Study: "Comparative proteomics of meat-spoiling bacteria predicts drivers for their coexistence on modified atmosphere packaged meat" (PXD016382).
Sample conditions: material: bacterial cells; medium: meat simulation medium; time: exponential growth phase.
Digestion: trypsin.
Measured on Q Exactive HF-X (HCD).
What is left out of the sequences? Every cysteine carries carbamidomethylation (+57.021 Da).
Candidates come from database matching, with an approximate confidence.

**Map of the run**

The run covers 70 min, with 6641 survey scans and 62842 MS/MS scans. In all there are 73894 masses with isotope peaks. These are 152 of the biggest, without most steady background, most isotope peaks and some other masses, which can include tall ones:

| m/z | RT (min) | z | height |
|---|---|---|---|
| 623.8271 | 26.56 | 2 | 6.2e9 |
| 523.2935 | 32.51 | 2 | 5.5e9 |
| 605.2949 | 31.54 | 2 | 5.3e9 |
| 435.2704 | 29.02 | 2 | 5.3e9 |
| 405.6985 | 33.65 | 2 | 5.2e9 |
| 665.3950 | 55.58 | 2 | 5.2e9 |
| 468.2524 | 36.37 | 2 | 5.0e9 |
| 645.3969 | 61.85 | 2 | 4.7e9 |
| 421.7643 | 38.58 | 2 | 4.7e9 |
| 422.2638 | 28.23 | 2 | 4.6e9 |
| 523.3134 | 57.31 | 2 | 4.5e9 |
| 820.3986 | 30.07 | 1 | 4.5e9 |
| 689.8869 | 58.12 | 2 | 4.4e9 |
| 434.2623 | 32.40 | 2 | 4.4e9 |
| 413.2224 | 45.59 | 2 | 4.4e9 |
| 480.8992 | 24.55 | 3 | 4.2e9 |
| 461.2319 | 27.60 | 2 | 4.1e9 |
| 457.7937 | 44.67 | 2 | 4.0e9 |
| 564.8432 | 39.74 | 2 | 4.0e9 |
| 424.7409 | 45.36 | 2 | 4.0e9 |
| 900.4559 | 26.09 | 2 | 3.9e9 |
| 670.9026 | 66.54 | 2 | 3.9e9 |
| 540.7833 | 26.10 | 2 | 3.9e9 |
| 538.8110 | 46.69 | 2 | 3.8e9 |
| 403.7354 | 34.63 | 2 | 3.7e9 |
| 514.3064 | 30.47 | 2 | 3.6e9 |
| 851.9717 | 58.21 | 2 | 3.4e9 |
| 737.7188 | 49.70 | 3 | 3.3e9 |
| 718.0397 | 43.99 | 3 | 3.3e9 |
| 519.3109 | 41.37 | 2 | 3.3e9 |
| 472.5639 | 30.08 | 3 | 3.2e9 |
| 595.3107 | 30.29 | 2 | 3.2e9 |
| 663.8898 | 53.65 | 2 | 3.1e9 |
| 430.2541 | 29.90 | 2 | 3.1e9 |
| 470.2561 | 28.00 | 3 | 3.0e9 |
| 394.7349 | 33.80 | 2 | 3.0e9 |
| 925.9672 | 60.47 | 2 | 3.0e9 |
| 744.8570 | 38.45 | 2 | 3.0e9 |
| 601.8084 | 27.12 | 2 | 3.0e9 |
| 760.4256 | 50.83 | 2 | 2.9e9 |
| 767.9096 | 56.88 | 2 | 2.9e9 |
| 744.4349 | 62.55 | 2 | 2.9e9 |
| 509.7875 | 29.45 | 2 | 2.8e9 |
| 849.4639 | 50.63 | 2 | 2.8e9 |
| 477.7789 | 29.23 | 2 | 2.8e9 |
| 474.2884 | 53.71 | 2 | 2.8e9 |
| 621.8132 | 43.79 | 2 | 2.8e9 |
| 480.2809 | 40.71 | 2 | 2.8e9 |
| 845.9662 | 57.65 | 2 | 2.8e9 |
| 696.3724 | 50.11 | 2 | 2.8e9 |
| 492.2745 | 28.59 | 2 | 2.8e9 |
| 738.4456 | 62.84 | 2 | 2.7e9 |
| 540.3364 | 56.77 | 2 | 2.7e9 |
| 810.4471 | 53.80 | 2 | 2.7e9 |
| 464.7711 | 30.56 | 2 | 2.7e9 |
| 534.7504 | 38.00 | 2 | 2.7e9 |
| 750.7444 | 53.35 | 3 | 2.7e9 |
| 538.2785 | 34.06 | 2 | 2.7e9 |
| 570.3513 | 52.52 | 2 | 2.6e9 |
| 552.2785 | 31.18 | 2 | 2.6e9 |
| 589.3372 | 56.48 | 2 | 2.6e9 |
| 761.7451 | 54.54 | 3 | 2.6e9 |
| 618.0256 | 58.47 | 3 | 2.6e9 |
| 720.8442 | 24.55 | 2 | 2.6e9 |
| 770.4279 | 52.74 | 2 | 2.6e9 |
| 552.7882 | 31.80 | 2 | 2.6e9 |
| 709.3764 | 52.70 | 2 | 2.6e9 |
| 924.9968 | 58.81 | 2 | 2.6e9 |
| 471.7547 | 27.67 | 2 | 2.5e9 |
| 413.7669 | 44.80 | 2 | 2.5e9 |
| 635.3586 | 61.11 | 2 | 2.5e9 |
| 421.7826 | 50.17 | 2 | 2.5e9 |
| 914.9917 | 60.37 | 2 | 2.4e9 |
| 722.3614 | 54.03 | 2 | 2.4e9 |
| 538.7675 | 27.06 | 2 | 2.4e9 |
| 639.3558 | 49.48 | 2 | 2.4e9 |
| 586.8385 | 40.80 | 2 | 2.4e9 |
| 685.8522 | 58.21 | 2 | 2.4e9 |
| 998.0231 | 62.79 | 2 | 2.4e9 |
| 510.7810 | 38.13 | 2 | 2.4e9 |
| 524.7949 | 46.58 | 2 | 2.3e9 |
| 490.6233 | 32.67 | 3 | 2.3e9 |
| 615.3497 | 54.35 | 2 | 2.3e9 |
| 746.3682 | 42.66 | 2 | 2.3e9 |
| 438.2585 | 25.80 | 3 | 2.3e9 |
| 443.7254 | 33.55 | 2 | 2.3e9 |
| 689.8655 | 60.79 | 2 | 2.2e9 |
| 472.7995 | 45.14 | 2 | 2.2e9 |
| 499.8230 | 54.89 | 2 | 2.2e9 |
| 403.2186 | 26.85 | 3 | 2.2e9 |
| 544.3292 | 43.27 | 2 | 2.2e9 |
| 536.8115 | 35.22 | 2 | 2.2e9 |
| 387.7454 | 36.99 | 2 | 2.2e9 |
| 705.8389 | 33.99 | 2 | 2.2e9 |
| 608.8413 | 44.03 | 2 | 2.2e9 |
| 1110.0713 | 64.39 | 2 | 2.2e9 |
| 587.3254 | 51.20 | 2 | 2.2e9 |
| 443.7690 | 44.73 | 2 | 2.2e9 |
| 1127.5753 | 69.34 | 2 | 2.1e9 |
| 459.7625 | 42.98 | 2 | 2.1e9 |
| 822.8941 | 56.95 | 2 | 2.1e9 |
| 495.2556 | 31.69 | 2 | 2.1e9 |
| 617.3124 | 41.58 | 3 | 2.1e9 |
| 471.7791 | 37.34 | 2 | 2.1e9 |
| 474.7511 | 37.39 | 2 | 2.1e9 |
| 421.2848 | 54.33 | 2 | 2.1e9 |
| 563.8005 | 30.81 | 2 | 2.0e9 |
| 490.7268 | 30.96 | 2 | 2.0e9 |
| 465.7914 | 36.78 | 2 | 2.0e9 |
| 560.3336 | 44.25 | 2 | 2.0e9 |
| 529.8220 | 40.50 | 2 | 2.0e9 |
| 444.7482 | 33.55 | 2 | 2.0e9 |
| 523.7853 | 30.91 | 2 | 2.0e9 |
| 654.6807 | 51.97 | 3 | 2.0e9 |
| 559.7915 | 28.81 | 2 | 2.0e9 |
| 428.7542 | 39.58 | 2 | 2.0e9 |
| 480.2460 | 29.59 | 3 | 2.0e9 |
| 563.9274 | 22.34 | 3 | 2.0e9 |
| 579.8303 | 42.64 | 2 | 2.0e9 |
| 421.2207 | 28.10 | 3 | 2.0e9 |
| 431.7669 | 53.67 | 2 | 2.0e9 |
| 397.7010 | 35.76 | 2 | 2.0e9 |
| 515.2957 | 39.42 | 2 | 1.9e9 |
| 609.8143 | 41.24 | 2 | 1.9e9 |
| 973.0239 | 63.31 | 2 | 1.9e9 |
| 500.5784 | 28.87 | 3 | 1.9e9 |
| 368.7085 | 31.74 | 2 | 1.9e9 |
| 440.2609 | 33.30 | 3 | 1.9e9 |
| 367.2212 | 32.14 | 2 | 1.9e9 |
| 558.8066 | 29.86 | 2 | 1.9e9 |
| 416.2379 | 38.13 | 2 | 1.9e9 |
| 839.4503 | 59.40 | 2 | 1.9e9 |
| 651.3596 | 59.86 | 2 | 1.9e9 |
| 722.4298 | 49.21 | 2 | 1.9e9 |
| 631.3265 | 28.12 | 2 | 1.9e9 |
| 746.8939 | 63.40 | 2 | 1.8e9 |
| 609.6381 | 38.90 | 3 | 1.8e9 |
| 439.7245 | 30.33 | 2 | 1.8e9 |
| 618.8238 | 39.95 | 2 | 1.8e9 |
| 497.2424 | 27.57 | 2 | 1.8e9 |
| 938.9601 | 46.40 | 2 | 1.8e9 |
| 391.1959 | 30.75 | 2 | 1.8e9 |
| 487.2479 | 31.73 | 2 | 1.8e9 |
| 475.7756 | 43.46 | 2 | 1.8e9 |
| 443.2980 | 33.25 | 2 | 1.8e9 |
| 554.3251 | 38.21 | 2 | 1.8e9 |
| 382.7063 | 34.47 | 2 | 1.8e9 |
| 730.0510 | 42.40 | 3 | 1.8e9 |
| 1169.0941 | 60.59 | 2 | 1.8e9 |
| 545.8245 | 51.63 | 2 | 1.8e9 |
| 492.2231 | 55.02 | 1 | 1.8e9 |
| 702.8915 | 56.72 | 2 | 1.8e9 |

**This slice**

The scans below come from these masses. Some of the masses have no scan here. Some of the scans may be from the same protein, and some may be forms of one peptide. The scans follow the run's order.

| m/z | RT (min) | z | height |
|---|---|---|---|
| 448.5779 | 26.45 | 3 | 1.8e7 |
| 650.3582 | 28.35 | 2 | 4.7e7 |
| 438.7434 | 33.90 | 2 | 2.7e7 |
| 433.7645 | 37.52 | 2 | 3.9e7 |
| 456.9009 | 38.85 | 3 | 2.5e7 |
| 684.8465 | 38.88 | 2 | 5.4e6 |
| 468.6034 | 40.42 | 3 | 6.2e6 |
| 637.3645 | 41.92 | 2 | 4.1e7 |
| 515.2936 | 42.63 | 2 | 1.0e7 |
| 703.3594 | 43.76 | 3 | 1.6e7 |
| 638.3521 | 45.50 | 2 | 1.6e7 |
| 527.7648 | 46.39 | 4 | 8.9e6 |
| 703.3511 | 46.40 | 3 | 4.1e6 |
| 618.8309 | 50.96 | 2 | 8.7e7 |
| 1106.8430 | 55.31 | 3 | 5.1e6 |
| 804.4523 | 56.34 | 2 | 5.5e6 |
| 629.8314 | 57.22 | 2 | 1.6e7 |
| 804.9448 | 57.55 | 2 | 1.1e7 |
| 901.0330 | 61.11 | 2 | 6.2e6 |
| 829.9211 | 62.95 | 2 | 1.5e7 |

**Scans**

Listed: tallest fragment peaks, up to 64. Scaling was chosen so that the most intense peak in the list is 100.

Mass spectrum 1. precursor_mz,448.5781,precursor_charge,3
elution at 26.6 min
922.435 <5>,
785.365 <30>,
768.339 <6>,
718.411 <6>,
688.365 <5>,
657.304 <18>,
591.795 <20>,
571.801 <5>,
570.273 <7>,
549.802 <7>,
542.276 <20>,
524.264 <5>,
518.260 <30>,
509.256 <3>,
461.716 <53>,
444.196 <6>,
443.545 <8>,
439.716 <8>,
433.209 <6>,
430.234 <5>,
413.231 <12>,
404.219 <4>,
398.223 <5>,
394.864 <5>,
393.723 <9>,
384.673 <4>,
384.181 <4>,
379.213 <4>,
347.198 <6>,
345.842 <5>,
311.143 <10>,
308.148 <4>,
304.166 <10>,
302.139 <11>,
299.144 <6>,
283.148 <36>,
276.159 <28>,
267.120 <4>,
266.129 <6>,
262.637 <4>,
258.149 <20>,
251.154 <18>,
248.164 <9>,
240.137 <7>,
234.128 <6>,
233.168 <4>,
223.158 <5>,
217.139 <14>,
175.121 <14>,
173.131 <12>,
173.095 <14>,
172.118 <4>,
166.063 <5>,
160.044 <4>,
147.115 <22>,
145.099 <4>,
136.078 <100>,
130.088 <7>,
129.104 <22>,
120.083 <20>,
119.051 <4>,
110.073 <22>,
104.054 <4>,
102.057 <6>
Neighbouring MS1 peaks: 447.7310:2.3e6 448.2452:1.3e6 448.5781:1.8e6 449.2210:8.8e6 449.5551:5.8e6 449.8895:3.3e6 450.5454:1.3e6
Ions assigned:
| m/z | ion |
|---|---|
| 175.121 | y(1) |
| 413.231 | y(3) |
| 542.276 | y(4) |
| 571.801 | y(9)^2+ |
| 688.365 | b(6) |
| 524.264 | y(4)-18 |
| 262.637 | y(4)-18^2+ |
| 173.131 | a(2) |
| 102.057 | imm E |
| 110.073 | imm H |
Peptide call: SLKEETIETHR selected as M+1 0.80; or something unlisted 0.20
Source protein: FadR/GntR family transcriptional regulator (RAK27_02880, A0AAW9JSP5), if the peptide is right

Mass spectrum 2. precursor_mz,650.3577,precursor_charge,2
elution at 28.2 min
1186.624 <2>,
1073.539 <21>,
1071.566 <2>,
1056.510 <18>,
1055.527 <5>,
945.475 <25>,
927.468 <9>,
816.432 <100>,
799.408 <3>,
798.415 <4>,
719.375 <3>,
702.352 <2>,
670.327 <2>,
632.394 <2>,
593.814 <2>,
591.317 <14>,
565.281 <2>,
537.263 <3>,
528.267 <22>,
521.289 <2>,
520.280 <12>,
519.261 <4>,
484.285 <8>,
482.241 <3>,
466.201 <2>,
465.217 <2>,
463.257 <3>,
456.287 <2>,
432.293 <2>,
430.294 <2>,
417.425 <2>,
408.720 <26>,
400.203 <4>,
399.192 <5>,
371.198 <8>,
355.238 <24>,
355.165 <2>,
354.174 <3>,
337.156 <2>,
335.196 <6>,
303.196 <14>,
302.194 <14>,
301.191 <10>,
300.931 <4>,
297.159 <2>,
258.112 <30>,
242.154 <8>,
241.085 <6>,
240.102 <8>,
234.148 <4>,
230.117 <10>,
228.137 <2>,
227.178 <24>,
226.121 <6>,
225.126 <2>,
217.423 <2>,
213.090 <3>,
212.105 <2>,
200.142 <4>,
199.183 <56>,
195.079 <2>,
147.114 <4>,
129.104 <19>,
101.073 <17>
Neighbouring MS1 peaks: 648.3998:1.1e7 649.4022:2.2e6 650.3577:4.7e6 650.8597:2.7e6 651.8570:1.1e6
Ions assigned:
| m/z | ion |
|---|---|
| 147.114 | y(1) |
| 234.148 | y(2) |
| 335.196 | y(3) |
| 463.257 | y(4) |
| 520.280 | y(5) |
| 591.317 | y(6) |
| 719.375 | y(7) |
| 816.432 | y(8) |
| 408.720 | y(8)^2+ |
| 945.475 | y(9) |
| 1073.539 | y(10) |
| 1186.624 | y(11) |
| 593.814 | y(11)^2+ |
| 227.178 | b(2) |
| 355.238 | b(3) |
| 484.285 | b(4) |
| 129.104 | y(1)-18 |
| 702.352 | y(7)-17 |
| 798.415 | y(8)-18 |
| 799.408 | y(8)-17 |
| 400.203 | y(8)-17^2+ |
| 927.468 | y(9)-18 |
| 1055.527 | y(10)-18 |
| 1056.510 | y(10)-17 |
| 528.267 | y(10)-18^2+ |
| 199.183 | a(2) |
| 456.287 | a(4) |
| 212.105 | int. QT-18 |
| 226.121 | int. PQ |
| 230.117 | int. QT |
| 240.102 | int. QE-18 |
| 242.154 | int. IQ |
| 258.112 | int. QE |
| 297.159 | int. PQA |
| 337.156 | int. QEP-18 |
| 355.165 | int. QEP |
| 371.198 | int. IQE |
| 482.241 | int. PQAGQ |
| 101.073 | imm Q |
Peptide call: IIQEPQAGQTSK 0.99
Source protein: Homoserine dehydrogenase (RAK27_07405, A0AAW9K2F8)

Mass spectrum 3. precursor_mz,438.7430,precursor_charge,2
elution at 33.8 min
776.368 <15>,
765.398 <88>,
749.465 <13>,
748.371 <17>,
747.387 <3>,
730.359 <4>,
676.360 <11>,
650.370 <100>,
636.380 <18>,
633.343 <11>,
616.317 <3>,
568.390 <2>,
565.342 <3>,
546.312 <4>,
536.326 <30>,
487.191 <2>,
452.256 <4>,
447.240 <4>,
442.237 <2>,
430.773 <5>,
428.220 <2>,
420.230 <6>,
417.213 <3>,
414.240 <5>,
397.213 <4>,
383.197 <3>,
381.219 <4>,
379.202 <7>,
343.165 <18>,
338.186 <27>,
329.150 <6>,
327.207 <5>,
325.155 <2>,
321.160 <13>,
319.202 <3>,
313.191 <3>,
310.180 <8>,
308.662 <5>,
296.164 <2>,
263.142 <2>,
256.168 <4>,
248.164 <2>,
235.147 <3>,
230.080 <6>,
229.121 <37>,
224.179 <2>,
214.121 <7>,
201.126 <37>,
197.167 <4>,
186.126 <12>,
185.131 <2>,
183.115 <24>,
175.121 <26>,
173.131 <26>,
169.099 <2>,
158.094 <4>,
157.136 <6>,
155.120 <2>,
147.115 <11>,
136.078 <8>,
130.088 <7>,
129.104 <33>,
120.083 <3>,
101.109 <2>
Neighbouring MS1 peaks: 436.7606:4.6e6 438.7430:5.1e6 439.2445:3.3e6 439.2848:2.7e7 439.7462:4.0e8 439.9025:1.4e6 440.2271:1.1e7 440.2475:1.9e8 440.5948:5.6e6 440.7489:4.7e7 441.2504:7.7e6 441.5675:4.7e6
Ions assigned:
| m/z | ion |
|---|---|
| 147.115 | y(1) |
| 319.202 | y(3) |
| 676.360 | y(6) |
| 201.126 | b(2) |
| 129.104 | y(1)-18 |
| 130.088 | y(1)-17 |
| 183.115 | b(2)-18 |
| 173.131 | a(2) |
| 101.109 | imm K |
Peptide call: SIDIETAK 0.80; or something unlisted 0.20
Source protein: Homoserine dehydrogenase (RAK27_07405, A0AAW9K2F8), if the peptide is right
Looks chimeric with: KLALAAYK (2+), giving y(2) 310.180, y(3) 381.219, y(4) 452.256, y(5) 565.342, b(6) 568.390, y(6) 636.380, y(7) 749.465

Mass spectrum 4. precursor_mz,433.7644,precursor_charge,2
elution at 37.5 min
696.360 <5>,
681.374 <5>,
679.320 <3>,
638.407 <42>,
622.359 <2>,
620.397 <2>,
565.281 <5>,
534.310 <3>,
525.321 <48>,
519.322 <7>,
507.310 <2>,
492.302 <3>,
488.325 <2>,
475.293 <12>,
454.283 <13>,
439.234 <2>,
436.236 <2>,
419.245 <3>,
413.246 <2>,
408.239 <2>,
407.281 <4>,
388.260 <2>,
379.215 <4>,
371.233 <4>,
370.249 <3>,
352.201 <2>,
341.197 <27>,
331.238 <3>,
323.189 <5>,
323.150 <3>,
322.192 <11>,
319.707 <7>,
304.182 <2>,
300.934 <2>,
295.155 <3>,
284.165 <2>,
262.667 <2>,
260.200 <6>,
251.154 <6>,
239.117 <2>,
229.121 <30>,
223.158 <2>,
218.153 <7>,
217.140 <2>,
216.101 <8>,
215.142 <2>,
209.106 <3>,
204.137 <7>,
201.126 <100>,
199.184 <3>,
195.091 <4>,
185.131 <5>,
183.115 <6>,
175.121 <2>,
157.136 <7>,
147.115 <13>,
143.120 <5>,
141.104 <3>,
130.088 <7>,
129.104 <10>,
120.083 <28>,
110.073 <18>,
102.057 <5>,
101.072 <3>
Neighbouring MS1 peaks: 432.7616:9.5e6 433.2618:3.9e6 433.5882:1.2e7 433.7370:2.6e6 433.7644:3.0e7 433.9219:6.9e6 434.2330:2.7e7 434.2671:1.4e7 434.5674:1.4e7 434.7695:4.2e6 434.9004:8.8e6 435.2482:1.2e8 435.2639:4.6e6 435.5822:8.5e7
Ions assigned:
| m/z | ion |
|---|---|
| 147.115 | y(1) |
| 204.137 | y(2) |
| 341.197 | y(3) |
| 454.283 | y(4) |
| 525.321 | y(5) |
| 638.407 | y(6) |
| 319.707 | y(6)^2+ |
| 229.121 | b(2) |
| 413.246 | b(4) |
| 129.104 | y(1)-18 |
| 130.088 | y(1)-17 |
| 323.189 | y(3)-18 |
| 201.126 | a(2) |
| 157.136 | int. IA-28 |
| 185.131 | int. IA |
| 195.091 | int. HG |
| 223.158 | int. LH-28 |
| 251.154 | int. LH |
| 322.192 | int. ALH |
| 379.215 | int. ALHG |
| 110.073 | imm H |
Peptide call: DLIALHGK 0.99
Source protein: Homoserine dehydrogenase (RAK27_07405, A0AAW9K2F8)

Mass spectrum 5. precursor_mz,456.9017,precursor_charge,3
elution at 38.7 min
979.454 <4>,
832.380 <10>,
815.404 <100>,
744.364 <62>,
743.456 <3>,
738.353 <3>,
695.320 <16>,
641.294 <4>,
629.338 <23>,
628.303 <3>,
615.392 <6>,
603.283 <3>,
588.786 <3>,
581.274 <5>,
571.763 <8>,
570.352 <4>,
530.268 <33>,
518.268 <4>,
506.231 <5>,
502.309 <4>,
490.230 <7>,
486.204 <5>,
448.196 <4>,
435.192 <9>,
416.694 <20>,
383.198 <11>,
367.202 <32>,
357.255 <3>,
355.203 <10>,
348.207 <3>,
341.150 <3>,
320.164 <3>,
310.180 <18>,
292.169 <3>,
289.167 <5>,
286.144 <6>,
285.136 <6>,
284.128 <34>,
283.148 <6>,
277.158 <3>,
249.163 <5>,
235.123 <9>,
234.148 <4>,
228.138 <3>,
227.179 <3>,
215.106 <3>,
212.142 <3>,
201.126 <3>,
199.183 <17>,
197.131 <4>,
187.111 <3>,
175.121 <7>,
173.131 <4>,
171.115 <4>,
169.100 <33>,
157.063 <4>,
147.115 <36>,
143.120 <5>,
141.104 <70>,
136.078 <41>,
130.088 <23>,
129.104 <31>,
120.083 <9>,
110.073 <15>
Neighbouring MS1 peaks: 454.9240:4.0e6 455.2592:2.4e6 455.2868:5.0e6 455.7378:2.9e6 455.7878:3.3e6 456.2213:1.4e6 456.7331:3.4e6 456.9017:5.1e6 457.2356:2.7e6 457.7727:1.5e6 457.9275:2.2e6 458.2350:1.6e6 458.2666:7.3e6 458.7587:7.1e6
Ions assigned:
| m/z | ion |
|---|---|
| 175.121 | y(1) |
| 289.167 | y(2) |
| 581.274 | y(4) |
| 695.320 | y(5) |
| 832.380 | y(6) |
| 416.694 | y(6)^2+ |
| 979.454 | y(7) |
| 490.230 | y(7)^2+ |
| 571.763 | y(8)^2+ |
| 628.303 | y(9)^2+ |
| 227.179 | b(2) |
| 588.786 | b(9)-18^2+ |
| 199.183 | a(2) |
| 110.073 | imm H |
| 120.083 | imm F |
| 136.078 | imm Y |
Peptide call: IIYFHNYENR 0.99
Source protein: Choloylglycine hydrolase family protein (RAK27_09090, A0AAW9K201)

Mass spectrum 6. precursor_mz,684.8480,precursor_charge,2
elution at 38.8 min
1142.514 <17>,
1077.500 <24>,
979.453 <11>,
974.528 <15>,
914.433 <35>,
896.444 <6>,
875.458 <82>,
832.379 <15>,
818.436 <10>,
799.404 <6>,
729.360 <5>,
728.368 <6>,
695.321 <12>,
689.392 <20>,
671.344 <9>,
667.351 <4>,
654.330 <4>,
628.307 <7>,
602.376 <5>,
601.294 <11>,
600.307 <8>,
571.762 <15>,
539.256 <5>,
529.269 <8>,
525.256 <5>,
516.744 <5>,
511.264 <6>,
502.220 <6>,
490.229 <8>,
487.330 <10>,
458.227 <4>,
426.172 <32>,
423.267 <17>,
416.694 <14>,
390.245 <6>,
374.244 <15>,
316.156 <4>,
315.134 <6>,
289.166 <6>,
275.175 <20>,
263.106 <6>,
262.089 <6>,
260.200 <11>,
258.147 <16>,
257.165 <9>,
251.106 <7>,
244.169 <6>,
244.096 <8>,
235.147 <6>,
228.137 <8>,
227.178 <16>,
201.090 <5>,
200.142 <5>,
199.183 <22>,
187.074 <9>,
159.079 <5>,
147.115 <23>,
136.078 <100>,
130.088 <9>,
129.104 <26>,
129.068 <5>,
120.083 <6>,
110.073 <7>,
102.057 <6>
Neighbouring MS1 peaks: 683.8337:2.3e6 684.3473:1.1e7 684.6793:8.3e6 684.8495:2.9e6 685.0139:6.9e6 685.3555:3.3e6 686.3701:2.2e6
Same neutral mass as scan 5, in a different charge state and at about the same time. Shared peaks include that scan's y(2), y(5), y(6), y(6)^2+, y(7), y(7)^2+, y(8)^2+ and y(9)^2+.
Ions assigned:
| m/z | ion |
|---|---|
| 289.166 | y(2) |
| 695.321 | y(5) |
| 832.379 | y(6) |
| 416.694 | y(6)^2+ |
| 979.453 | y(7) |
| 490.229 | y(7)^2+ |
| 1142.514 | y(8) |
| 571.762 | y(8)^2+ |
| 628.307 | y(9)^2+ |
| 227.178 | b(2) |
| 390.245 | b(3) |
| 199.183 | a(2) |
| 102.057 | imm E |
| 110.073 | imm H |
| 120.083 | imm F |
| 136.078 | imm Y |
Peptide call: IIYFHNYENR 0.99
Source protein: Choloylglycine hydrolase family protein (RAK27_09090, A0AAW9K201)
Looks chimeric with: AKEAEAAGADYVGESDLVQK (3+), giving y(1) 147.115, b(2) 200.142, y(2) 275.175, y(3) 374.244, y(4) 487.330, b(5) 529.269, b(6) 600.307, b(7) 671.344, y(6) 689.392, b(8) 728.368, b(9) 799.404, y(7) 818.436, y(8) 875.458, b(10) 914.433, y(9) 974.528, b(11) 1077.500

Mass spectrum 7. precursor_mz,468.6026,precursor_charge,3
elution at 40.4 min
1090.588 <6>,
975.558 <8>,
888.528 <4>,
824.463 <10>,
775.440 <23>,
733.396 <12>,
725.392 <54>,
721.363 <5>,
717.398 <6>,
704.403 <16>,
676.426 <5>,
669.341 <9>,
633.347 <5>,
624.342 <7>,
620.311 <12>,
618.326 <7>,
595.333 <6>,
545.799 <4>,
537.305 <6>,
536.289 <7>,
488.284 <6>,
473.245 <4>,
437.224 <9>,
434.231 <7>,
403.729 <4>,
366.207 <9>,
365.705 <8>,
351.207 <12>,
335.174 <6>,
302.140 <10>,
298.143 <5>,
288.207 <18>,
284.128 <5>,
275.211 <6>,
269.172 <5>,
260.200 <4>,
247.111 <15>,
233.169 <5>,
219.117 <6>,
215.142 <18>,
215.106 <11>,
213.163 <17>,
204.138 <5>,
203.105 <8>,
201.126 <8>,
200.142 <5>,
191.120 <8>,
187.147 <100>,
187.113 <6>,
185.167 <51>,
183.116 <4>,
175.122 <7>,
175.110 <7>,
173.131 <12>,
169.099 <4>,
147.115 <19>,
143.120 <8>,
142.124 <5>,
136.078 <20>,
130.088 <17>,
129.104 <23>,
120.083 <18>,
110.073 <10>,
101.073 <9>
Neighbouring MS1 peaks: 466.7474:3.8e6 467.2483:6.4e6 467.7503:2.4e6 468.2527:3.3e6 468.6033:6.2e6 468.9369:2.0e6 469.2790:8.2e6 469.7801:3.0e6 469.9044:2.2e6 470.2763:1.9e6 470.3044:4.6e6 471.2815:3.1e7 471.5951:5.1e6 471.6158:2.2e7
Ions assigned:
| m/z | ion |
|---|---|
| 147.115 | y(1) |
| 275.211 | y(2) |
| 704.403 | y(6) |
| 775.440 | y(7) |
| 888.528 | y(8) |
| 975.558 | y(9) |
| 488.284 | y(9)^2+ |
| 1090.588 | y(10) |
| 545.799 | y(10)^2+ |
| 595.333 | y(11)^2+ |
| 215.142 | b(2) |
| 129.104 | y(1)-18 |
| 130.088 | y(1)-17 |
| 187.147 | a(2) |
| 284.128 | int. VDS-18 |
| 302.140 | int. VDS |
Peptide call: TIVDSLASDNIKK 0.99
Source protein: Homoserine dehydrogenase (RAK27_07405, A0AAW9K2F8)
Looks chimeric with: IVTSSVFGK (2+), giving y(2) 204.138, b(2) 213.163, y(3) 351.207, y(6) 624.342, y(7) 725.392, y(8) 824.463

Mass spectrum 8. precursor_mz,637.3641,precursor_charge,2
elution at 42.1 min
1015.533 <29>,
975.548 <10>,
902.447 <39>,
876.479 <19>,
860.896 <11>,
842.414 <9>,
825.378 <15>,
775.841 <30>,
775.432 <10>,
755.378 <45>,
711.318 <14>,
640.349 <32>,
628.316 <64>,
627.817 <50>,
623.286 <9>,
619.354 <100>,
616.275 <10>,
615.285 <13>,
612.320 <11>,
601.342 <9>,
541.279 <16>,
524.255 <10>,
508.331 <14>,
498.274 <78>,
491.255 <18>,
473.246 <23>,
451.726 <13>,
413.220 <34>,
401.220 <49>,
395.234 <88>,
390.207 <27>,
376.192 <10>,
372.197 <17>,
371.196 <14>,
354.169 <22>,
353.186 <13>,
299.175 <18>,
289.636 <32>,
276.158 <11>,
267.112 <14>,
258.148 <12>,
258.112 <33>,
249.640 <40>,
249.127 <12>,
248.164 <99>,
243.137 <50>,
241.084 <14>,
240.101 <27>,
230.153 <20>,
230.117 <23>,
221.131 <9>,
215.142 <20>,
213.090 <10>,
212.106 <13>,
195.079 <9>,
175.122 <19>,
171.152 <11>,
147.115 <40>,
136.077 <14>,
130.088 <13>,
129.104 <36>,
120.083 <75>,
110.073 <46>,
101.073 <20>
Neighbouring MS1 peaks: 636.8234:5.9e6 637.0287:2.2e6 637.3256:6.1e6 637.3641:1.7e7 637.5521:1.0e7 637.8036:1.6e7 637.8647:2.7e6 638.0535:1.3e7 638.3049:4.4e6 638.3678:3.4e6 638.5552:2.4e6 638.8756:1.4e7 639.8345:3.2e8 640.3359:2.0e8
Ions assigned:
| m/z | ion |
|---|---|
| 147.115 | y(1) |
| 775.432 | y(7) |
| 876.479 | y(8) |
| 975.548 | y(9) |
| 299.175 | b(3) |
| 129.104 | y(1)-18 |
| 130.088 | y(1)-17 |
| 101.073 | imm Q |
Peptide call: IGQVTGEEISIK 0.90
Source protein: Homoserine dehydrogenase (RAK27_07405, A0AAW9K2F8)

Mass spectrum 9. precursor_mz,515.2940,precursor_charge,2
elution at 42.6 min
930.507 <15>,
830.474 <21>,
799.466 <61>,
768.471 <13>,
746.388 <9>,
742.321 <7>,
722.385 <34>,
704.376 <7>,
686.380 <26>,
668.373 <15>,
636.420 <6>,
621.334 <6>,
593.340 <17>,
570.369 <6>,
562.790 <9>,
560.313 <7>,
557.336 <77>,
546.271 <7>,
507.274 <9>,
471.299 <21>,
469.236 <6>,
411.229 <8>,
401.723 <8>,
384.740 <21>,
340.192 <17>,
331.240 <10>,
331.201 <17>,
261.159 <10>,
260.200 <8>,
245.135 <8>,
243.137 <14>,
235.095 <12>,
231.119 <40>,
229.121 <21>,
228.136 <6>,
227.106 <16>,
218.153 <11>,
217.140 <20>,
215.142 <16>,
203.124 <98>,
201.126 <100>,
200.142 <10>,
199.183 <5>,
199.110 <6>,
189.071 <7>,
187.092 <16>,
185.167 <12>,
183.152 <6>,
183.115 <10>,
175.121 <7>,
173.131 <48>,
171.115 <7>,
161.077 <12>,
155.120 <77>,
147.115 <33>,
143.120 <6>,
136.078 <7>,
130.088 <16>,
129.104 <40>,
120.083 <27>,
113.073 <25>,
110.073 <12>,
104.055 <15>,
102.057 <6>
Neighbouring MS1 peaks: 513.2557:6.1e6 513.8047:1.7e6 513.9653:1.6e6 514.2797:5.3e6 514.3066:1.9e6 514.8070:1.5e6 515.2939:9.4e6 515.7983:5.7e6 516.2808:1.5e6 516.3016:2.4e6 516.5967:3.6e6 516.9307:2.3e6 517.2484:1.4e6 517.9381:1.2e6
Ions assigned:
| m/z | ion |
|---|---|
| 147.115 | y(1) |
| 218.153 | y(2) |
| 331.240 | y(3) |
| 557.336 | y(5) |
| 686.380 | y(6) |
| 799.466 | y(7) |
| 930.507 | y(8) |
| 231.119 | b(2) |
| 129.104 | y(1)-18 |
| 130.088 | y(1)-17 |
| 200.142 | y(2)-18 |
| 201.126 | y(2)-17 |
| 668.373 | y(6)-18 |
| 203.124 | a(2) |
| 199.110 | int. EP-28 |
| 215.142 | int. IE-28 |
| 217.140 | int. MI-28 |
| 227.106 | int. EP |
| 243.137 | int. IE |
| 245.135 | int. MI |
| 340.192 | int. IEP |
| 411.229 | int. PEIA |
| 469.236 | int. IEPE |
| 102.057 | imm E |
| 104.055 | imm M |
Peptide call: VMIEPEIAK 0.99
Source protein: FadR/GntR family transcriptional regulator (RAK27_02880, A0AAW9JSP5)

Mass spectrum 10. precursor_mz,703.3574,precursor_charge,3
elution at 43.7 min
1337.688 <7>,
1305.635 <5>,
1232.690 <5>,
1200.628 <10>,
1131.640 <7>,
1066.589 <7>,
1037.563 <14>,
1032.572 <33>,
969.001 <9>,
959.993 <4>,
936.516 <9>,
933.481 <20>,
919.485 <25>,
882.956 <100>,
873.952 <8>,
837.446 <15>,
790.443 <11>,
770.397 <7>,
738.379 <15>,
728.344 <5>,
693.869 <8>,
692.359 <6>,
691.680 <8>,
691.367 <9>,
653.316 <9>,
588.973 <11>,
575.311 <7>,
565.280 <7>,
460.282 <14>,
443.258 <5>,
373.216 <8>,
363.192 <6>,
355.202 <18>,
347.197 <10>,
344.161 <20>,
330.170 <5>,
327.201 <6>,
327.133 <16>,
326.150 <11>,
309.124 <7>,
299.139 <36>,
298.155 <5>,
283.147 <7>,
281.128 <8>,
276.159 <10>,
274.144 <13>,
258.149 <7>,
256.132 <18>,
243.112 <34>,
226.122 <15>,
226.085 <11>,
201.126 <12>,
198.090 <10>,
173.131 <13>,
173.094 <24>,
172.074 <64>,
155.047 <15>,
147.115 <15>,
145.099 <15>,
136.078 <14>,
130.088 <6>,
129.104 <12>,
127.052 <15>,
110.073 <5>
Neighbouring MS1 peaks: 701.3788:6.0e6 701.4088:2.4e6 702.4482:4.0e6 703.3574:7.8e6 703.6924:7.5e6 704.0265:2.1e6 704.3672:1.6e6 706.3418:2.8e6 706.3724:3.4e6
Ions assigned:
| m/z | ion |
|---|---|
| 147.115 | y(1) |
| 276.159 | y(2) |
| 347.197 | y(3) |
| 460.282 | y(4) |
| 575.311 | y(5) |
| 738.379 | y(6) |
| 837.446 | y(7) |
| 936.516 | y(8) |
| 1037.563 | y(9) |
| 1200.628 | y(10) |
| 1337.688 | y(11) |
| 770.397 | y(13)^2+ |
| 882.956 | y(15)^2+ |
| 933.481 | y(16)^2+ |
| 969.001 | y(17)^2+ |
| 172.074 | b(2) |
| 243.112 | b(3) |
| 344.161 | b(4) |
| 129.104 | y(1)-18 |
| 130.088 | y(1)-17 |
| 258.149 | y(2)-18 |
| 330.170 | y(3)-17 |
| 443.258 | y(4)-17 |
| 919.485 | y(8)-17 |
| 873.952 | y(15)-18^2+ |
| 959.993 | y(17)-18^2+ |
| 155.047 | b(2)-17 |
| 226.085 | b(3)-17 |
| 326.150 | b(4)-18 |
| 327.133 | b(4)-17 |
| 173.131 | int. TV-28 |
| 201.126 | int. TV |
| 226.122 | int. PQ |
| 565.280 | int. PQTTH |
| 728.344 | int. PQTTHY |
| 110.073 | imm H |
| 136.078 | imm Y |
Peptide call: GNATPQTTHYTVVYDLAEK 0.99
Source protein: Choloylglycine hydrolase family protein (RAK27_09090, A0AAW9K201)
Looks chimeric with: TATVIEVNTLSEK (2+), giving b(2) 173.094, b(3) 274.144, y(3) 363.192, y(6) 691.367, y(7) 790.443, y(9) 1032.572, y(10) 1131.640, y(11) 1232.690

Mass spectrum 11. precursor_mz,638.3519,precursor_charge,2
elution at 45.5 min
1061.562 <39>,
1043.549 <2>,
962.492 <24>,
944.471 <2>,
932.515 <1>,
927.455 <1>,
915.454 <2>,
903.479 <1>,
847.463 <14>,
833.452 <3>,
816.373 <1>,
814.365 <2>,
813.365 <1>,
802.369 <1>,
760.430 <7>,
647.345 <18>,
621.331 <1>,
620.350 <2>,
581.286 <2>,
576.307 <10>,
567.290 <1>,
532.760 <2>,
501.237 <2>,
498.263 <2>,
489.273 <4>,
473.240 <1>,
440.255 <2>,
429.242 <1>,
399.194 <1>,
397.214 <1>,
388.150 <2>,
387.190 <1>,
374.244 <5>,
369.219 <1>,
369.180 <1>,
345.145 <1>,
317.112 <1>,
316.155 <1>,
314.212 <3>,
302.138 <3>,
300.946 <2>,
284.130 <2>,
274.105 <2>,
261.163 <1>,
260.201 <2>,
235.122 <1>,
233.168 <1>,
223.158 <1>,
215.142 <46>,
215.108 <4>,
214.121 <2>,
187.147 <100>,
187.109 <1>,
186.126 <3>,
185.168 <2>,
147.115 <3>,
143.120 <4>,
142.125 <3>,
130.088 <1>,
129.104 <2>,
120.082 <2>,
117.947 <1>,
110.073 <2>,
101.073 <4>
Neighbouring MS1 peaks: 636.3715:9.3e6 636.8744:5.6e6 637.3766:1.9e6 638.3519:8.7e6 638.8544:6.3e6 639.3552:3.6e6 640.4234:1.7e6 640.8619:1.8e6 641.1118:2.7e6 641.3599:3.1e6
Against scan 7, this peptide measures about 128.10 Da lighter. The peaks in common include that scan's b(2) and y(1). Shifted by that mass: scan 7's y(6) to 576.307 (y(5) here), y(7) to 647.345 (y(6) here), y(8) to 760.430 (y(7) here), y(9) to 847.463 (y(8) here), y(10) to 962.492 (y(9) here).
Ions assigned:
| m/z | ion |
|---|---|
| 147.115 | y(1) |
| 260.201 | y(2) |
| 374.244 | y(3) |
| 489.273 | y(4) |
| 576.307 | y(5) |
| 647.345 | y(6) |
| 760.430 | y(7) |
| 847.463 | y(8) |
| 962.492 | y(9) |
| 1061.562 | y(10) |
| 215.142 | b(2) |
| 314.212 | b(3) |
| 429.242 | b(4) |
| 129.104 | y(1)-18 |
| 130.088 | y(1)-17 |
| 473.240 | y(9)-17^2+ |
| 1043.549 | y(10)-18 |
| 498.263 | b(5)-18 |
| 187.147 | a(2) |
| 274.105 | int. ASD |
| 284.130 | int. VDS-18 |
| 302.138 | int. VDS |
| 316.155 | int. DSL |
| 317.112 | int. SDN |
| 387.190 | int. DSLA |
| 388.150 | int. ASDN |
Peptide call: TIVDSLASDNIK 0.99
Source protein: Homoserine dehydrogenase (RAK27_07405, A0AAW9K2F8)

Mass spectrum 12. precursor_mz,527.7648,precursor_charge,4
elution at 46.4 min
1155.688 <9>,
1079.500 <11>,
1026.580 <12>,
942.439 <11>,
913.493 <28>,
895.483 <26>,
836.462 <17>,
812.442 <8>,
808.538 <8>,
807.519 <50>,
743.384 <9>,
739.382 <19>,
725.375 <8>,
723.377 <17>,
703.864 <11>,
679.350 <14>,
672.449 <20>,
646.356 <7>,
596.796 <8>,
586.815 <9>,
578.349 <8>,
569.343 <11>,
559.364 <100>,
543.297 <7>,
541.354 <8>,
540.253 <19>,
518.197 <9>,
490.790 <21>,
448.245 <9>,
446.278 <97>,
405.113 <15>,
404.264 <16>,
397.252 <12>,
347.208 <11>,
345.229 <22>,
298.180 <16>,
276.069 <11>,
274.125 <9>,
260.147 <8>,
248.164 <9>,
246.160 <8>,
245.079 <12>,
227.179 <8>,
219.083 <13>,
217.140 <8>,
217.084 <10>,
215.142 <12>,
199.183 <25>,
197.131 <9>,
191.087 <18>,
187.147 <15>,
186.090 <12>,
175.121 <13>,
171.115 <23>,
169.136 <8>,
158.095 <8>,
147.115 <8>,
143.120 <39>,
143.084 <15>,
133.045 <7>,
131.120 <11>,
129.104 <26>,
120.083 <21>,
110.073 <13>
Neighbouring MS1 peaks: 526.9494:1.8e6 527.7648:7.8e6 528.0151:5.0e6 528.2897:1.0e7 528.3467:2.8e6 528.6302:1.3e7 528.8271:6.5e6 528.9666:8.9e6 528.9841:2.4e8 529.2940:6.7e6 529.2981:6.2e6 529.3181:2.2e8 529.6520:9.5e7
Ions assigned:
| m/z | ion |
|---|---|
| 147.115 | y(1) |
| 248.164 | y(2) |
| 942.439 | y(8) |
| 1079.500 | y(9) |
| 540.253 | y(9)^2+ |
| 596.796 | y(10)^2+ |
| 703.864 | y(12)^2+ |
| 739.382 | y(13)^2+ |
| 274.125 | b(2) |
| 518.197 | b(4) |
| 129.104 | y(1)-18 |
| 110.073 | imm H |
| 133.045 | imm C(cam) |
Peptide call: ICDEIATLIHANENHETK 0.90
Source protein: FadR/GntR family transcriptional regulator (RAK27_02880, A0AAW9JSP5)

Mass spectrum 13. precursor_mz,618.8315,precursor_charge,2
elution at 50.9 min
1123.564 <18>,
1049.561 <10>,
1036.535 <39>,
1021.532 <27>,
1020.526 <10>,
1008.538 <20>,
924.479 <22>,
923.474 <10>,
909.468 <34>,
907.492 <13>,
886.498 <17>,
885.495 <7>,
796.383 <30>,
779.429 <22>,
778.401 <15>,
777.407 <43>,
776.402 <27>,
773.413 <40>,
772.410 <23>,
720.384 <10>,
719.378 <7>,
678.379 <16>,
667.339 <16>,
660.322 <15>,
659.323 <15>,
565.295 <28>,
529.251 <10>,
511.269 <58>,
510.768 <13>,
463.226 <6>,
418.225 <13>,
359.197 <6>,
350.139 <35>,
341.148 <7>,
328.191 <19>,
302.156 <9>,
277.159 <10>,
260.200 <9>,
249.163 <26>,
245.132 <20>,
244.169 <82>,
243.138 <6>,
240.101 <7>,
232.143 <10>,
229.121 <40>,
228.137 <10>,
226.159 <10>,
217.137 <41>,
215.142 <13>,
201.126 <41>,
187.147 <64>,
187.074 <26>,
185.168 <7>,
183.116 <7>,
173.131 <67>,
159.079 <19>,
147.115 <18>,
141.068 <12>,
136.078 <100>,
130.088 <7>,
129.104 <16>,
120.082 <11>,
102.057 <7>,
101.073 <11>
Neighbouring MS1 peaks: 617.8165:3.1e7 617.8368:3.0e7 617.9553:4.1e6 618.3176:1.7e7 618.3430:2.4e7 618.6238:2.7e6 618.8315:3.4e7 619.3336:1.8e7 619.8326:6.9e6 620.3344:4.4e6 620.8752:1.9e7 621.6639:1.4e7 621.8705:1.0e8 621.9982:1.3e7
Ions assigned:
| m/z | ion |
|---|---|
| 232.143 | y(2) |
| 418.225 | y(3) |
| 565.295 | y(4) |
| 678.379 | y(5) |
| 779.429 | y(6) |
| 907.492 | y(7) |
| 1036.535 | y(8) |
| 201.126 | b(2) |
| 183.116 | b(2)-18 |
| 173.131 | a(2) |
| 101.073 | imm Q |
| 102.057 | imm E |
| 120.082 | imm F |
Peptide call: TVEQTIFWGR 0.99
Source protein: Choloylglycine hydrolase family protein (RAK27_09090, A0AAW9K201)
Looks chimeric with: GEYIINWDPK (2+), giving y(1) 147.115, b(2) 187.074, y(2) 244.169, b(3) 350.139, y(3) 359.197, b(4) 463.226, y(5) 659.323, y(6) 772.410, y(7) 885.495

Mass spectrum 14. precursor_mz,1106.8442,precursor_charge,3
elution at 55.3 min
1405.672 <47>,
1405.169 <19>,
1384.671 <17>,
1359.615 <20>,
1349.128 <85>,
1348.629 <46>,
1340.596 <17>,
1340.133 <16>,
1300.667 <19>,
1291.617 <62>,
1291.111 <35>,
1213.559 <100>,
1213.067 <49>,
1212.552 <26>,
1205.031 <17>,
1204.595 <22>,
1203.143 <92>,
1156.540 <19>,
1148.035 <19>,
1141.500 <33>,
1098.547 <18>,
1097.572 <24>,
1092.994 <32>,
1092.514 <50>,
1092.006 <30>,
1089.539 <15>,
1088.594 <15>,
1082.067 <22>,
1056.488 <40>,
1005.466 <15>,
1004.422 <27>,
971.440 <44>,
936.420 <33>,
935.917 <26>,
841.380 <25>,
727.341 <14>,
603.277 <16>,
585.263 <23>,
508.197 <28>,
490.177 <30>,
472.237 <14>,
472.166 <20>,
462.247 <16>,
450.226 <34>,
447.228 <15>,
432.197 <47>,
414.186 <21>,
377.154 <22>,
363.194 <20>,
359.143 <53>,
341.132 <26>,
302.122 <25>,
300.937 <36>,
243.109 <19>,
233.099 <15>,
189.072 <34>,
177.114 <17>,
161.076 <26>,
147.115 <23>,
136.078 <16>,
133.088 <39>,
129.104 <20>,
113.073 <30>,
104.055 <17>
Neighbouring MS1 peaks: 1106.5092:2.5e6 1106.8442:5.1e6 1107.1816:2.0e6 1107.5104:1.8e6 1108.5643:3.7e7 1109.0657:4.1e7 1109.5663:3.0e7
Ions assigned:
| m/z | ion |
|---|---|
| 147.115 | y(1) |
| 363.194 | y(3) |
| 450.226 | y(4) |
| 727.341 | y(6) |
| 841.380 | y(7) |
| 1141.500 | y(9) |
| 1212.552 | y(10) |
| 1359.615 | y(11) |
| 935.917 | y(16)^2+ |
| 971.440 | y(17)^2+ |
| 1056.488 | y(19)^2+ |
| 1092.006 | y(20)^2+ |
| 1213.067 | y(22)^2+ |
| 1291.111 | y(24)^2+ |
| 1348.629 | y(25)^2+ |
| 1405.169 | y(26)^2+ |
| 189.072 | b(2) |
| 377.154 | b(4) |
| 508.197 | b(5) |
| 129.104 | y(1)-18 |
| 359.143 | b(4)-18 |
| 490.177 | b(5)-18 |
| 603.277 | b(6)-18 |
| 1148.035 | b(23)-18^2+ |
| 161.076 | a(2) |
| 104.055 | imm M |
| 136.078 | imm Y |
| 936.420 | y(16)^2+ 13C |
| 1092.514 | y(20)^2+ 13C |
| 1213.559 | y(22)^2+ 13C |
| 1291.617 | y(24)^2+ 13C |
| 1349.128 | y(25)^2+ 13C |
| 1405.672 | y(26)^2+ 13C |
Peptide call: GMSTMIDGVNQAGIAGGSFYFAHYNNYSSEK selected as M+2 0.98
Source protein: Choloylglycine hydrolase family protein (RAK27_09090, A0AAW9K201)

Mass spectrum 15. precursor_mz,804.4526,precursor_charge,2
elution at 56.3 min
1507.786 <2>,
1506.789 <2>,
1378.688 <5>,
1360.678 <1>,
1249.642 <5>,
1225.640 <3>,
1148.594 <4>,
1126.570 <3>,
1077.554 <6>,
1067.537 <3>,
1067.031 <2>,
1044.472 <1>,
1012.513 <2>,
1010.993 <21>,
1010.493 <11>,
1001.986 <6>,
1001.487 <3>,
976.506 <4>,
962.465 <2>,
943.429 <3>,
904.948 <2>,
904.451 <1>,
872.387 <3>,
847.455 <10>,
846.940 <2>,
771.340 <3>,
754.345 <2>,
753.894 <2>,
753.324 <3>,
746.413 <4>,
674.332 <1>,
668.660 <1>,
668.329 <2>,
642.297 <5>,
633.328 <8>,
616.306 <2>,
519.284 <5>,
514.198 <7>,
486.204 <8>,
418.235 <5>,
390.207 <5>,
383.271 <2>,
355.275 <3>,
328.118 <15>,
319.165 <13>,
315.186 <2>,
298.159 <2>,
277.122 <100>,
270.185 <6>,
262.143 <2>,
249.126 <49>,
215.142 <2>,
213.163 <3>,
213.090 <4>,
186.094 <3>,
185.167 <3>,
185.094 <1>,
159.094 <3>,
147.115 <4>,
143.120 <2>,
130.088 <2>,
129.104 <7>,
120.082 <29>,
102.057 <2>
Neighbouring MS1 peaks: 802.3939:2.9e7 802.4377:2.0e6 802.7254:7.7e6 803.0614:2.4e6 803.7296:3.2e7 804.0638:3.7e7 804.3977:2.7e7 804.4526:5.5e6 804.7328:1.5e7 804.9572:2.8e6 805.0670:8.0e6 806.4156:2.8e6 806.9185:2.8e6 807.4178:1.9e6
Ions assigned:
| m/z | ion |
|---|---|
| 147.115 | y(1) |
| 1126.570 | y(10) |
| 1225.640 | y(11) |
| 213.163 | b(2) |
| 270.185 | b(3) |
| 383.271 | b(4) |
| 129.104 | y(1)-18 |
| 130.088 | y(1)-17 |
| 746.413 | y(14)-17^2+ |
| 185.167 | a(2) |
| 355.275 | a(4) |
| 120.082 | imm F |
Peptide call: VLGIVNGTTNFMLTK 0.90
Source protein: Homoserine dehydrogenase (RAK27_07405, A0AAW9K2F8)

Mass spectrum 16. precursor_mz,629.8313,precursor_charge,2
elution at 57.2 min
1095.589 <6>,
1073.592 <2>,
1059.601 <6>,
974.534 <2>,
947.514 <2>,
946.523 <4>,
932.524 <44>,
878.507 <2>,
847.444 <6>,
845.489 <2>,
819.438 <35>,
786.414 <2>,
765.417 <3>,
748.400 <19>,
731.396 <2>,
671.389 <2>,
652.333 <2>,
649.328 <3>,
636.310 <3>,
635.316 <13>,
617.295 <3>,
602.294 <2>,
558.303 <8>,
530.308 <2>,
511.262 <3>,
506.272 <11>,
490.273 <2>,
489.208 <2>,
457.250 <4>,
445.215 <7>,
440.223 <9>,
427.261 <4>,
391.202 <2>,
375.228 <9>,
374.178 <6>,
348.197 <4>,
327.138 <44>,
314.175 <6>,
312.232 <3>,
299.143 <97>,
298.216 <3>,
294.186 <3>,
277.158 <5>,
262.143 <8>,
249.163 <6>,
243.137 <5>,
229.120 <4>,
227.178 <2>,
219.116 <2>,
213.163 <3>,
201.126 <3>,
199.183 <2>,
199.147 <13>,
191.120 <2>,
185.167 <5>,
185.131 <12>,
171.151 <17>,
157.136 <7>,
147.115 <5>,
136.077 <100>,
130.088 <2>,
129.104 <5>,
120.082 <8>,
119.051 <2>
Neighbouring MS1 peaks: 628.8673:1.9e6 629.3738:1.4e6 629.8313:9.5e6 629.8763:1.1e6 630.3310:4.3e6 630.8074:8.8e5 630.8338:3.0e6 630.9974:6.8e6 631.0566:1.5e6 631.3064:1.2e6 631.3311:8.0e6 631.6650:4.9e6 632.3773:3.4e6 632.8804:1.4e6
Ions assigned:
| m/z | ion |
|---|---|
| 147.115 | y(1) |
| 262.143 | y(2) |
| 375.228 | y(3) |
| 506.272 | y(4) |
| 635.316 | y(5) |
| 748.400 | y(6) |
| 819.438 | y(7) |
| 932.524 | y(8) |
| 1095.589 | y(9) |
| 327.138 | b(2) |
| 440.223 | b(3) |
| 511.262 | b(4) |
| 129.104 | y(1)-18 |
| 130.088 | y(1)-17 |
| 299.143 | a(2) |
| 157.136 | int. LA-28 |
| 185.131 | int. LA |
| 201.126 | int. LD-28 |
| 229.120 | int. LD |
| 243.137 | int. IE |
| 249.163 | int. YL-28 |
| 277.158 | int. YL |
| 298.216 | int. LAI |
| 314.175 | int. AIE |
| 348.197 | int. YLA |
| 374.178 | int. IEM |
| 427.261 | int. LAIE |
| 445.215 | int. AIEM |
| 489.208 | int. EMLD |
| 136.077 | imm Y |
Peptide call: YYLAIEMLDK 0.99
Source protein: Homoserine dehydrogenase (RAK27_07405, A0AAW9K2F8)

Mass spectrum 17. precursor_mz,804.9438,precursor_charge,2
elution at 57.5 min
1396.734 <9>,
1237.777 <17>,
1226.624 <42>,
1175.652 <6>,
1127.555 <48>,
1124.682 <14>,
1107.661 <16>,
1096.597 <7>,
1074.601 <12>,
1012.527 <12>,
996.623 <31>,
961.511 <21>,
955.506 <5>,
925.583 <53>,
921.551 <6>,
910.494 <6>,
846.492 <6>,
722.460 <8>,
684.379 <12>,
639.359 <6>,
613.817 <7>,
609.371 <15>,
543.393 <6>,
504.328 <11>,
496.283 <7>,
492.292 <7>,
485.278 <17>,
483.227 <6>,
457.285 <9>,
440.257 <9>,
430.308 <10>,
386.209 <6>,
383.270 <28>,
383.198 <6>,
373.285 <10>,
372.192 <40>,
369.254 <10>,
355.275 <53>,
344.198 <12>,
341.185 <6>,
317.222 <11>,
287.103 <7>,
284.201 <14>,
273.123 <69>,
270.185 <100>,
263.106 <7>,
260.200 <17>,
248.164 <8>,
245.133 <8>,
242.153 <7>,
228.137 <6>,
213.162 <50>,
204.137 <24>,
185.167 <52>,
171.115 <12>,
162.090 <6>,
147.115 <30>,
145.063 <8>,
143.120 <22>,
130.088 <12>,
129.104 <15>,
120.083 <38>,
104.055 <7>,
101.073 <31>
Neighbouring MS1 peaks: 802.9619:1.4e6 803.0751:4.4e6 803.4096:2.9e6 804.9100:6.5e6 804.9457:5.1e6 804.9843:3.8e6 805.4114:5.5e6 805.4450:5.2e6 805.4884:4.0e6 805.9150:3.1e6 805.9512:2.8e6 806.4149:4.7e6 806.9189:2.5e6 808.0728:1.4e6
Relative to scan 15, this peptide measures about 0.98 Da heavier. The peaks in common include scan 15's b(2), b(3), b(4) and y(1). Moved by the same mass: scan 15's y(10) to 1127.555, y(11) to 1226.624.
Ions assigned:
| m/z | ion |
|---|---|
| 147.115 | y(1) |
| 248.164 | y(2) |
| 492.292 | y(4) |
| 639.359 | y(5) |
| 955.506 | y(8) |
| 1012.527 | y(9) |
| 1127.555 | y(10) |
| 1226.624 | y(11) |
| 613.817 | y(11)^2+ |
| 1396.734 | y(13) |
| 213.162 | b(2) |
| 270.185 | b(3) |
| 383.270 | b(4) |
| 129.104 | y(1)-18 |
| 130.088 | y(1)-17 |
| 185.167 | a(2) |
| 355.275 | a(4) |
| 284.201 | int. LGI |
| 104.055 | imm M |
| 120.083 | imm F |
Peptide call: VLGIVN[Deamidated]GTTNFMLTK 0.99
Source protein: Homoserine dehydrogenase (RAK27_07405, A0AAW9K2F8)

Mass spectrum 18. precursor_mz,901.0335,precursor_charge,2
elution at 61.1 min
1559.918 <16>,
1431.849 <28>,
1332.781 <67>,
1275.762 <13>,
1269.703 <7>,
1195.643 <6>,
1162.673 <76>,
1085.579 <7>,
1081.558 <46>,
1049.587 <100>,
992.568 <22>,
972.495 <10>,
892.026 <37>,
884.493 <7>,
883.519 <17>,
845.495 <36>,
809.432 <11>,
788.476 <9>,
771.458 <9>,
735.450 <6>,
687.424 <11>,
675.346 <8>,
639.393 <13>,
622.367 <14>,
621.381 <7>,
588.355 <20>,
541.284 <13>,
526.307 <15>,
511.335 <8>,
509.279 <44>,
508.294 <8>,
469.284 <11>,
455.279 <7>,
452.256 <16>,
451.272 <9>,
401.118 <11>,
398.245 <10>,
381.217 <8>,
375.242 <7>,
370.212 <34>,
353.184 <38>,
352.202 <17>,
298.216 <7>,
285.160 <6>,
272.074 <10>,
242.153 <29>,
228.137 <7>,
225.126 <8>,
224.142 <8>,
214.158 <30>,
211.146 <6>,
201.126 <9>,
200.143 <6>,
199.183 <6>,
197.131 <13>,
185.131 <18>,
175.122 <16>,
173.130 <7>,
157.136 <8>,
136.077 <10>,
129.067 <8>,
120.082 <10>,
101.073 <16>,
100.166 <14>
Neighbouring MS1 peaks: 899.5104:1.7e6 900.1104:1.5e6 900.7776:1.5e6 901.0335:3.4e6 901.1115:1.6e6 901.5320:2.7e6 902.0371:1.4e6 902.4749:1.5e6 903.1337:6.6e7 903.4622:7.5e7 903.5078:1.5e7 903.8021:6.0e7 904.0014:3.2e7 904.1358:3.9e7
Ions assigned:
| m/z | ion |
|---|---|
| 175.122 | y(1) |
| 588.355 | y(6) |
| 687.424 | y(7) |
| 788.476 | y(8) |
| 845.495 | y(9) |
| 992.568 | y(10) |
| 1049.587 | y(11) |
| 1162.673 | y(12) |
| 1275.762 | y(13) |
| 1332.781 | y(14) |
| 1431.849 | y(15) |
| 1559.918 | y(16) |
| 242.153 | b(2) |
| 370.212 | b(3) |
| 469.284 | b(4) |
| 526.307 | b(5) |
| 639.393 | b(6) |
| 771.458 | y(16)-18^2+ |
| 224.142 | b(2)-18 |
| 225.126 | b(2)-17 |
| 352.202 | b(3)-18 |
| 353.184 | b(3)-17 |
| 451.272 | b(4)-18 |
| 452.256 | b(4)-17 |
| 508.294 | b(5)-18 |
| 509.279 | b(5)-17 |
| 621.381 | b(6)-18 |
| 622.367 | b(6)-17 |
| 735.450 | b(7)-17 |
| 101.073 | a(1) |
| 214.158 | a(2) |
| 892.026 | precursor-18^2+ |
| 173.130 | int. TV-28 |
| 200.143 | int. QV-28 |
| 201.126 | int. TV |
| 228.137 | int. QV |
| 285.160 | int. QVG |
| 398.245 | int. IQVG |
| 120.082 | imm F |
Peptide call: QIQVGILGFGTVGSGVIR 0.99
Source protein: Homoserine dehydrogenase (RAK27_07405, A0AAW9K2F8)

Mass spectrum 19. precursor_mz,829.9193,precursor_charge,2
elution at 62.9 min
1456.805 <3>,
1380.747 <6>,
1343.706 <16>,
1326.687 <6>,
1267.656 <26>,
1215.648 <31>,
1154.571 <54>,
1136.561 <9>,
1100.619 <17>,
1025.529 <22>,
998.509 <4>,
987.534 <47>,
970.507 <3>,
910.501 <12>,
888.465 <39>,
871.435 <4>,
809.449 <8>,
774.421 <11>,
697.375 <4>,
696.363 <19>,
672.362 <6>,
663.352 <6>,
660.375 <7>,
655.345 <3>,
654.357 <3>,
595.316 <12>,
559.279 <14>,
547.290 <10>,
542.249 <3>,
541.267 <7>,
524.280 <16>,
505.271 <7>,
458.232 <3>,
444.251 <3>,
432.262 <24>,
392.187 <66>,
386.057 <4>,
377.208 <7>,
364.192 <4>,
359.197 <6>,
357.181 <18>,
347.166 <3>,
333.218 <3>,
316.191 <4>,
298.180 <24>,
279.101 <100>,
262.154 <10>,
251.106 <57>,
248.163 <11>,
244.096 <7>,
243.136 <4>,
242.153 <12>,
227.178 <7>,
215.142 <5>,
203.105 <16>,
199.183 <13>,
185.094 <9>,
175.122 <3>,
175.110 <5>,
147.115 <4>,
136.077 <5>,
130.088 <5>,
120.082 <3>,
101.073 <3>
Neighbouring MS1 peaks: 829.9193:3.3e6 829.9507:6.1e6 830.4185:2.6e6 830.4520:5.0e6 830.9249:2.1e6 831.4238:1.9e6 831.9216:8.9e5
Ions assigned:
| m/z | ion |
|---|---|
| 147.115 | y(1) |
| 248.163 | y(2) |
| 377.208 | y(3) |
| 524.280 | y(4) |
| 595.316 | y(5) |
| 696.363 | y(6) |
| 809.449 | y(7) |
| 910.501 | y(8) |
| 1025.529 | y(9) |
| 1154.571 | y(10) |
| 1267.656 | y(11) |
| 1380.747 | y(12) |
| 279.101 | b(2) |
| 392.187 | b(3) |
| 505.271 | b(4) |
| 130.088 | y(1)-17 |
| 359.197 | y(3)-18 |
| 1136.561 | y(10)-18 |
| 251.106 | a(2) |
| 364.192 | a(3) |
| 199.183 | int. LI-28 |
| 215.142 | int. TL |
| 227.178 | int. LI |
| 243.136 | int. IE |
| 120.082 | imm F |
| 136.077 | imm Y |
Peptide call: DYLIEDTLTAFETK 0.99
Source protein: Choloylglycine hydrolase family protein (RAK27_09090, A0AAW9K201)
Looks chimeric with: TTIQDIVNNLDGLSR (2+), giving y(1) 175.122, b(2) 203.105, y(2) 262.154, b(3) 316.191, y(4) 432.262, b(4) 444.251, y(5) 547.290, b(5) 559.279, y(6) 660.375, b(6) 672.362, y(7) 774.421, y(8) 888.465, y(9) 987.534, y(10) 1100.619, y(11) 1215.648, y(12) 1343.706

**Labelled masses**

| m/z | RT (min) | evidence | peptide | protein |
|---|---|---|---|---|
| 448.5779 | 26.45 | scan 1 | SLKEETIETHR selected as M+1 (uncertain) | FadR/GntR family transcriptional regulator (A0AAW9JSP5), if the peptide is right |
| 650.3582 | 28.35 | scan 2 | IIQEPQAGQTSK | Homoserine dehydrogenase (A0AAW9K2F8) |
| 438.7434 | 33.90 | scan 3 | SIDIETAK (uncertain) | Homoserine dehydrogenase (A0AAW9K2F8), if the peptide is right |
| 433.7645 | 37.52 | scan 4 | DLIALHGK | Homoserine dehydrogenase (A0AAW9K2F8) |
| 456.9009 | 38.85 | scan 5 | IIYFHNYENR | Choloylglycine hydrolase family protein (A0AAW9K201) |
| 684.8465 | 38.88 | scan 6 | IIYFHNYENR | Choloylglycine hydrolase family protein (A0AAW9K201) |
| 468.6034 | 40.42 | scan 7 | TIVDSLASDNIKK | Homoserine dehydrogenase (A0AAW9K2F8) |
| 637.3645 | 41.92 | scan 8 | IGQVTGEEISIK | Homoserine dehydrogenase (A0AAW9K2F8) |
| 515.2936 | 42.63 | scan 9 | VMIEPEIAK | FadR/GntR family transcriptional regulator (A0AAW9JSP5) |
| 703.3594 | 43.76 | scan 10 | GNATPQTTHYTVVYDLAEK | Choloylglycine hydrolase family protein (A0AAW9K201) |
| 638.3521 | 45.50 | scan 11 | TIVDSLASDNIK | Homoserine dehydrogenase (A0AAW9K2F8) |
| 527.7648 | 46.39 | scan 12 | ICDEIATLIHANENHETK | FadR/GntR family transcriptional regulator (A0AAW9JSP5) |
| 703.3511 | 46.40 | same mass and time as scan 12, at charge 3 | ICDEIATLIHANENHETK | FadR/GntR family transcriptional regulator (A0AAW9JSP5) |
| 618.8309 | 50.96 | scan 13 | TVEQTIFWGR | Choloylglycine hydrolase family protein (A0AAW9K201) |
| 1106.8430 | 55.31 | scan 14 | GMSTMIDGVNQAGIAGGSFYFAHYNNYSSEK selected as M+2 | Choloylglycine hydrolase family protein (A0AAW9K201) |
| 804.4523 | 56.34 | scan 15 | VLGIVNGTTNFMLTK | Homoserine dehydrogenase (A0AAW9K2F8) |
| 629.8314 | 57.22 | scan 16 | YYLAIEMLDK | Homoserine dehydrogenase (A0AAW9K2F8) |
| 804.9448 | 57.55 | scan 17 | VLGIVN[Deamidated]GTTNFMLTK | Homoserine dehydrogenase (A0AAW9K2F8) |
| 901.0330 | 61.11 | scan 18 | QIQVGILGFGTVGSGVIR | Homoserine dehydrogenase (A0AAW9K2F8) |
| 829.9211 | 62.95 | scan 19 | DYLIEDTLTAFETK | Choloylglycine hydrolase family protein (A0AAW9K201) |

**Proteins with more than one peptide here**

- Scans 2, 4, 7, 8, 11, 15, 16, 17 and 18: 8 peptides of Homoserine dehydrogenase (RAK27_07405, A0AAW9K2F8). These scans cover residues 4-21, 30-41, 107-114, 142-169, 350-359 and 380-391 of its 428 residues. Scan 3 may belong here too.
- Scans 5, 6, 10, 13, 14 and 19: 5 peptides of Choloylglycine hydrolase family protein (RAK27_09090, A0AAW9K201). These scans cover residues 9-18, 36-49, 59-89 and 265-293 of its 329 residues.
- Scans 9 and 12: 2 peptides of FadR/GntR family transcriptional regulator (RAK27_02880, A0AAW9JSP5). These scans cover residues 106-114 and 131-148 of its 227 residues. Scan 1 may belong here too.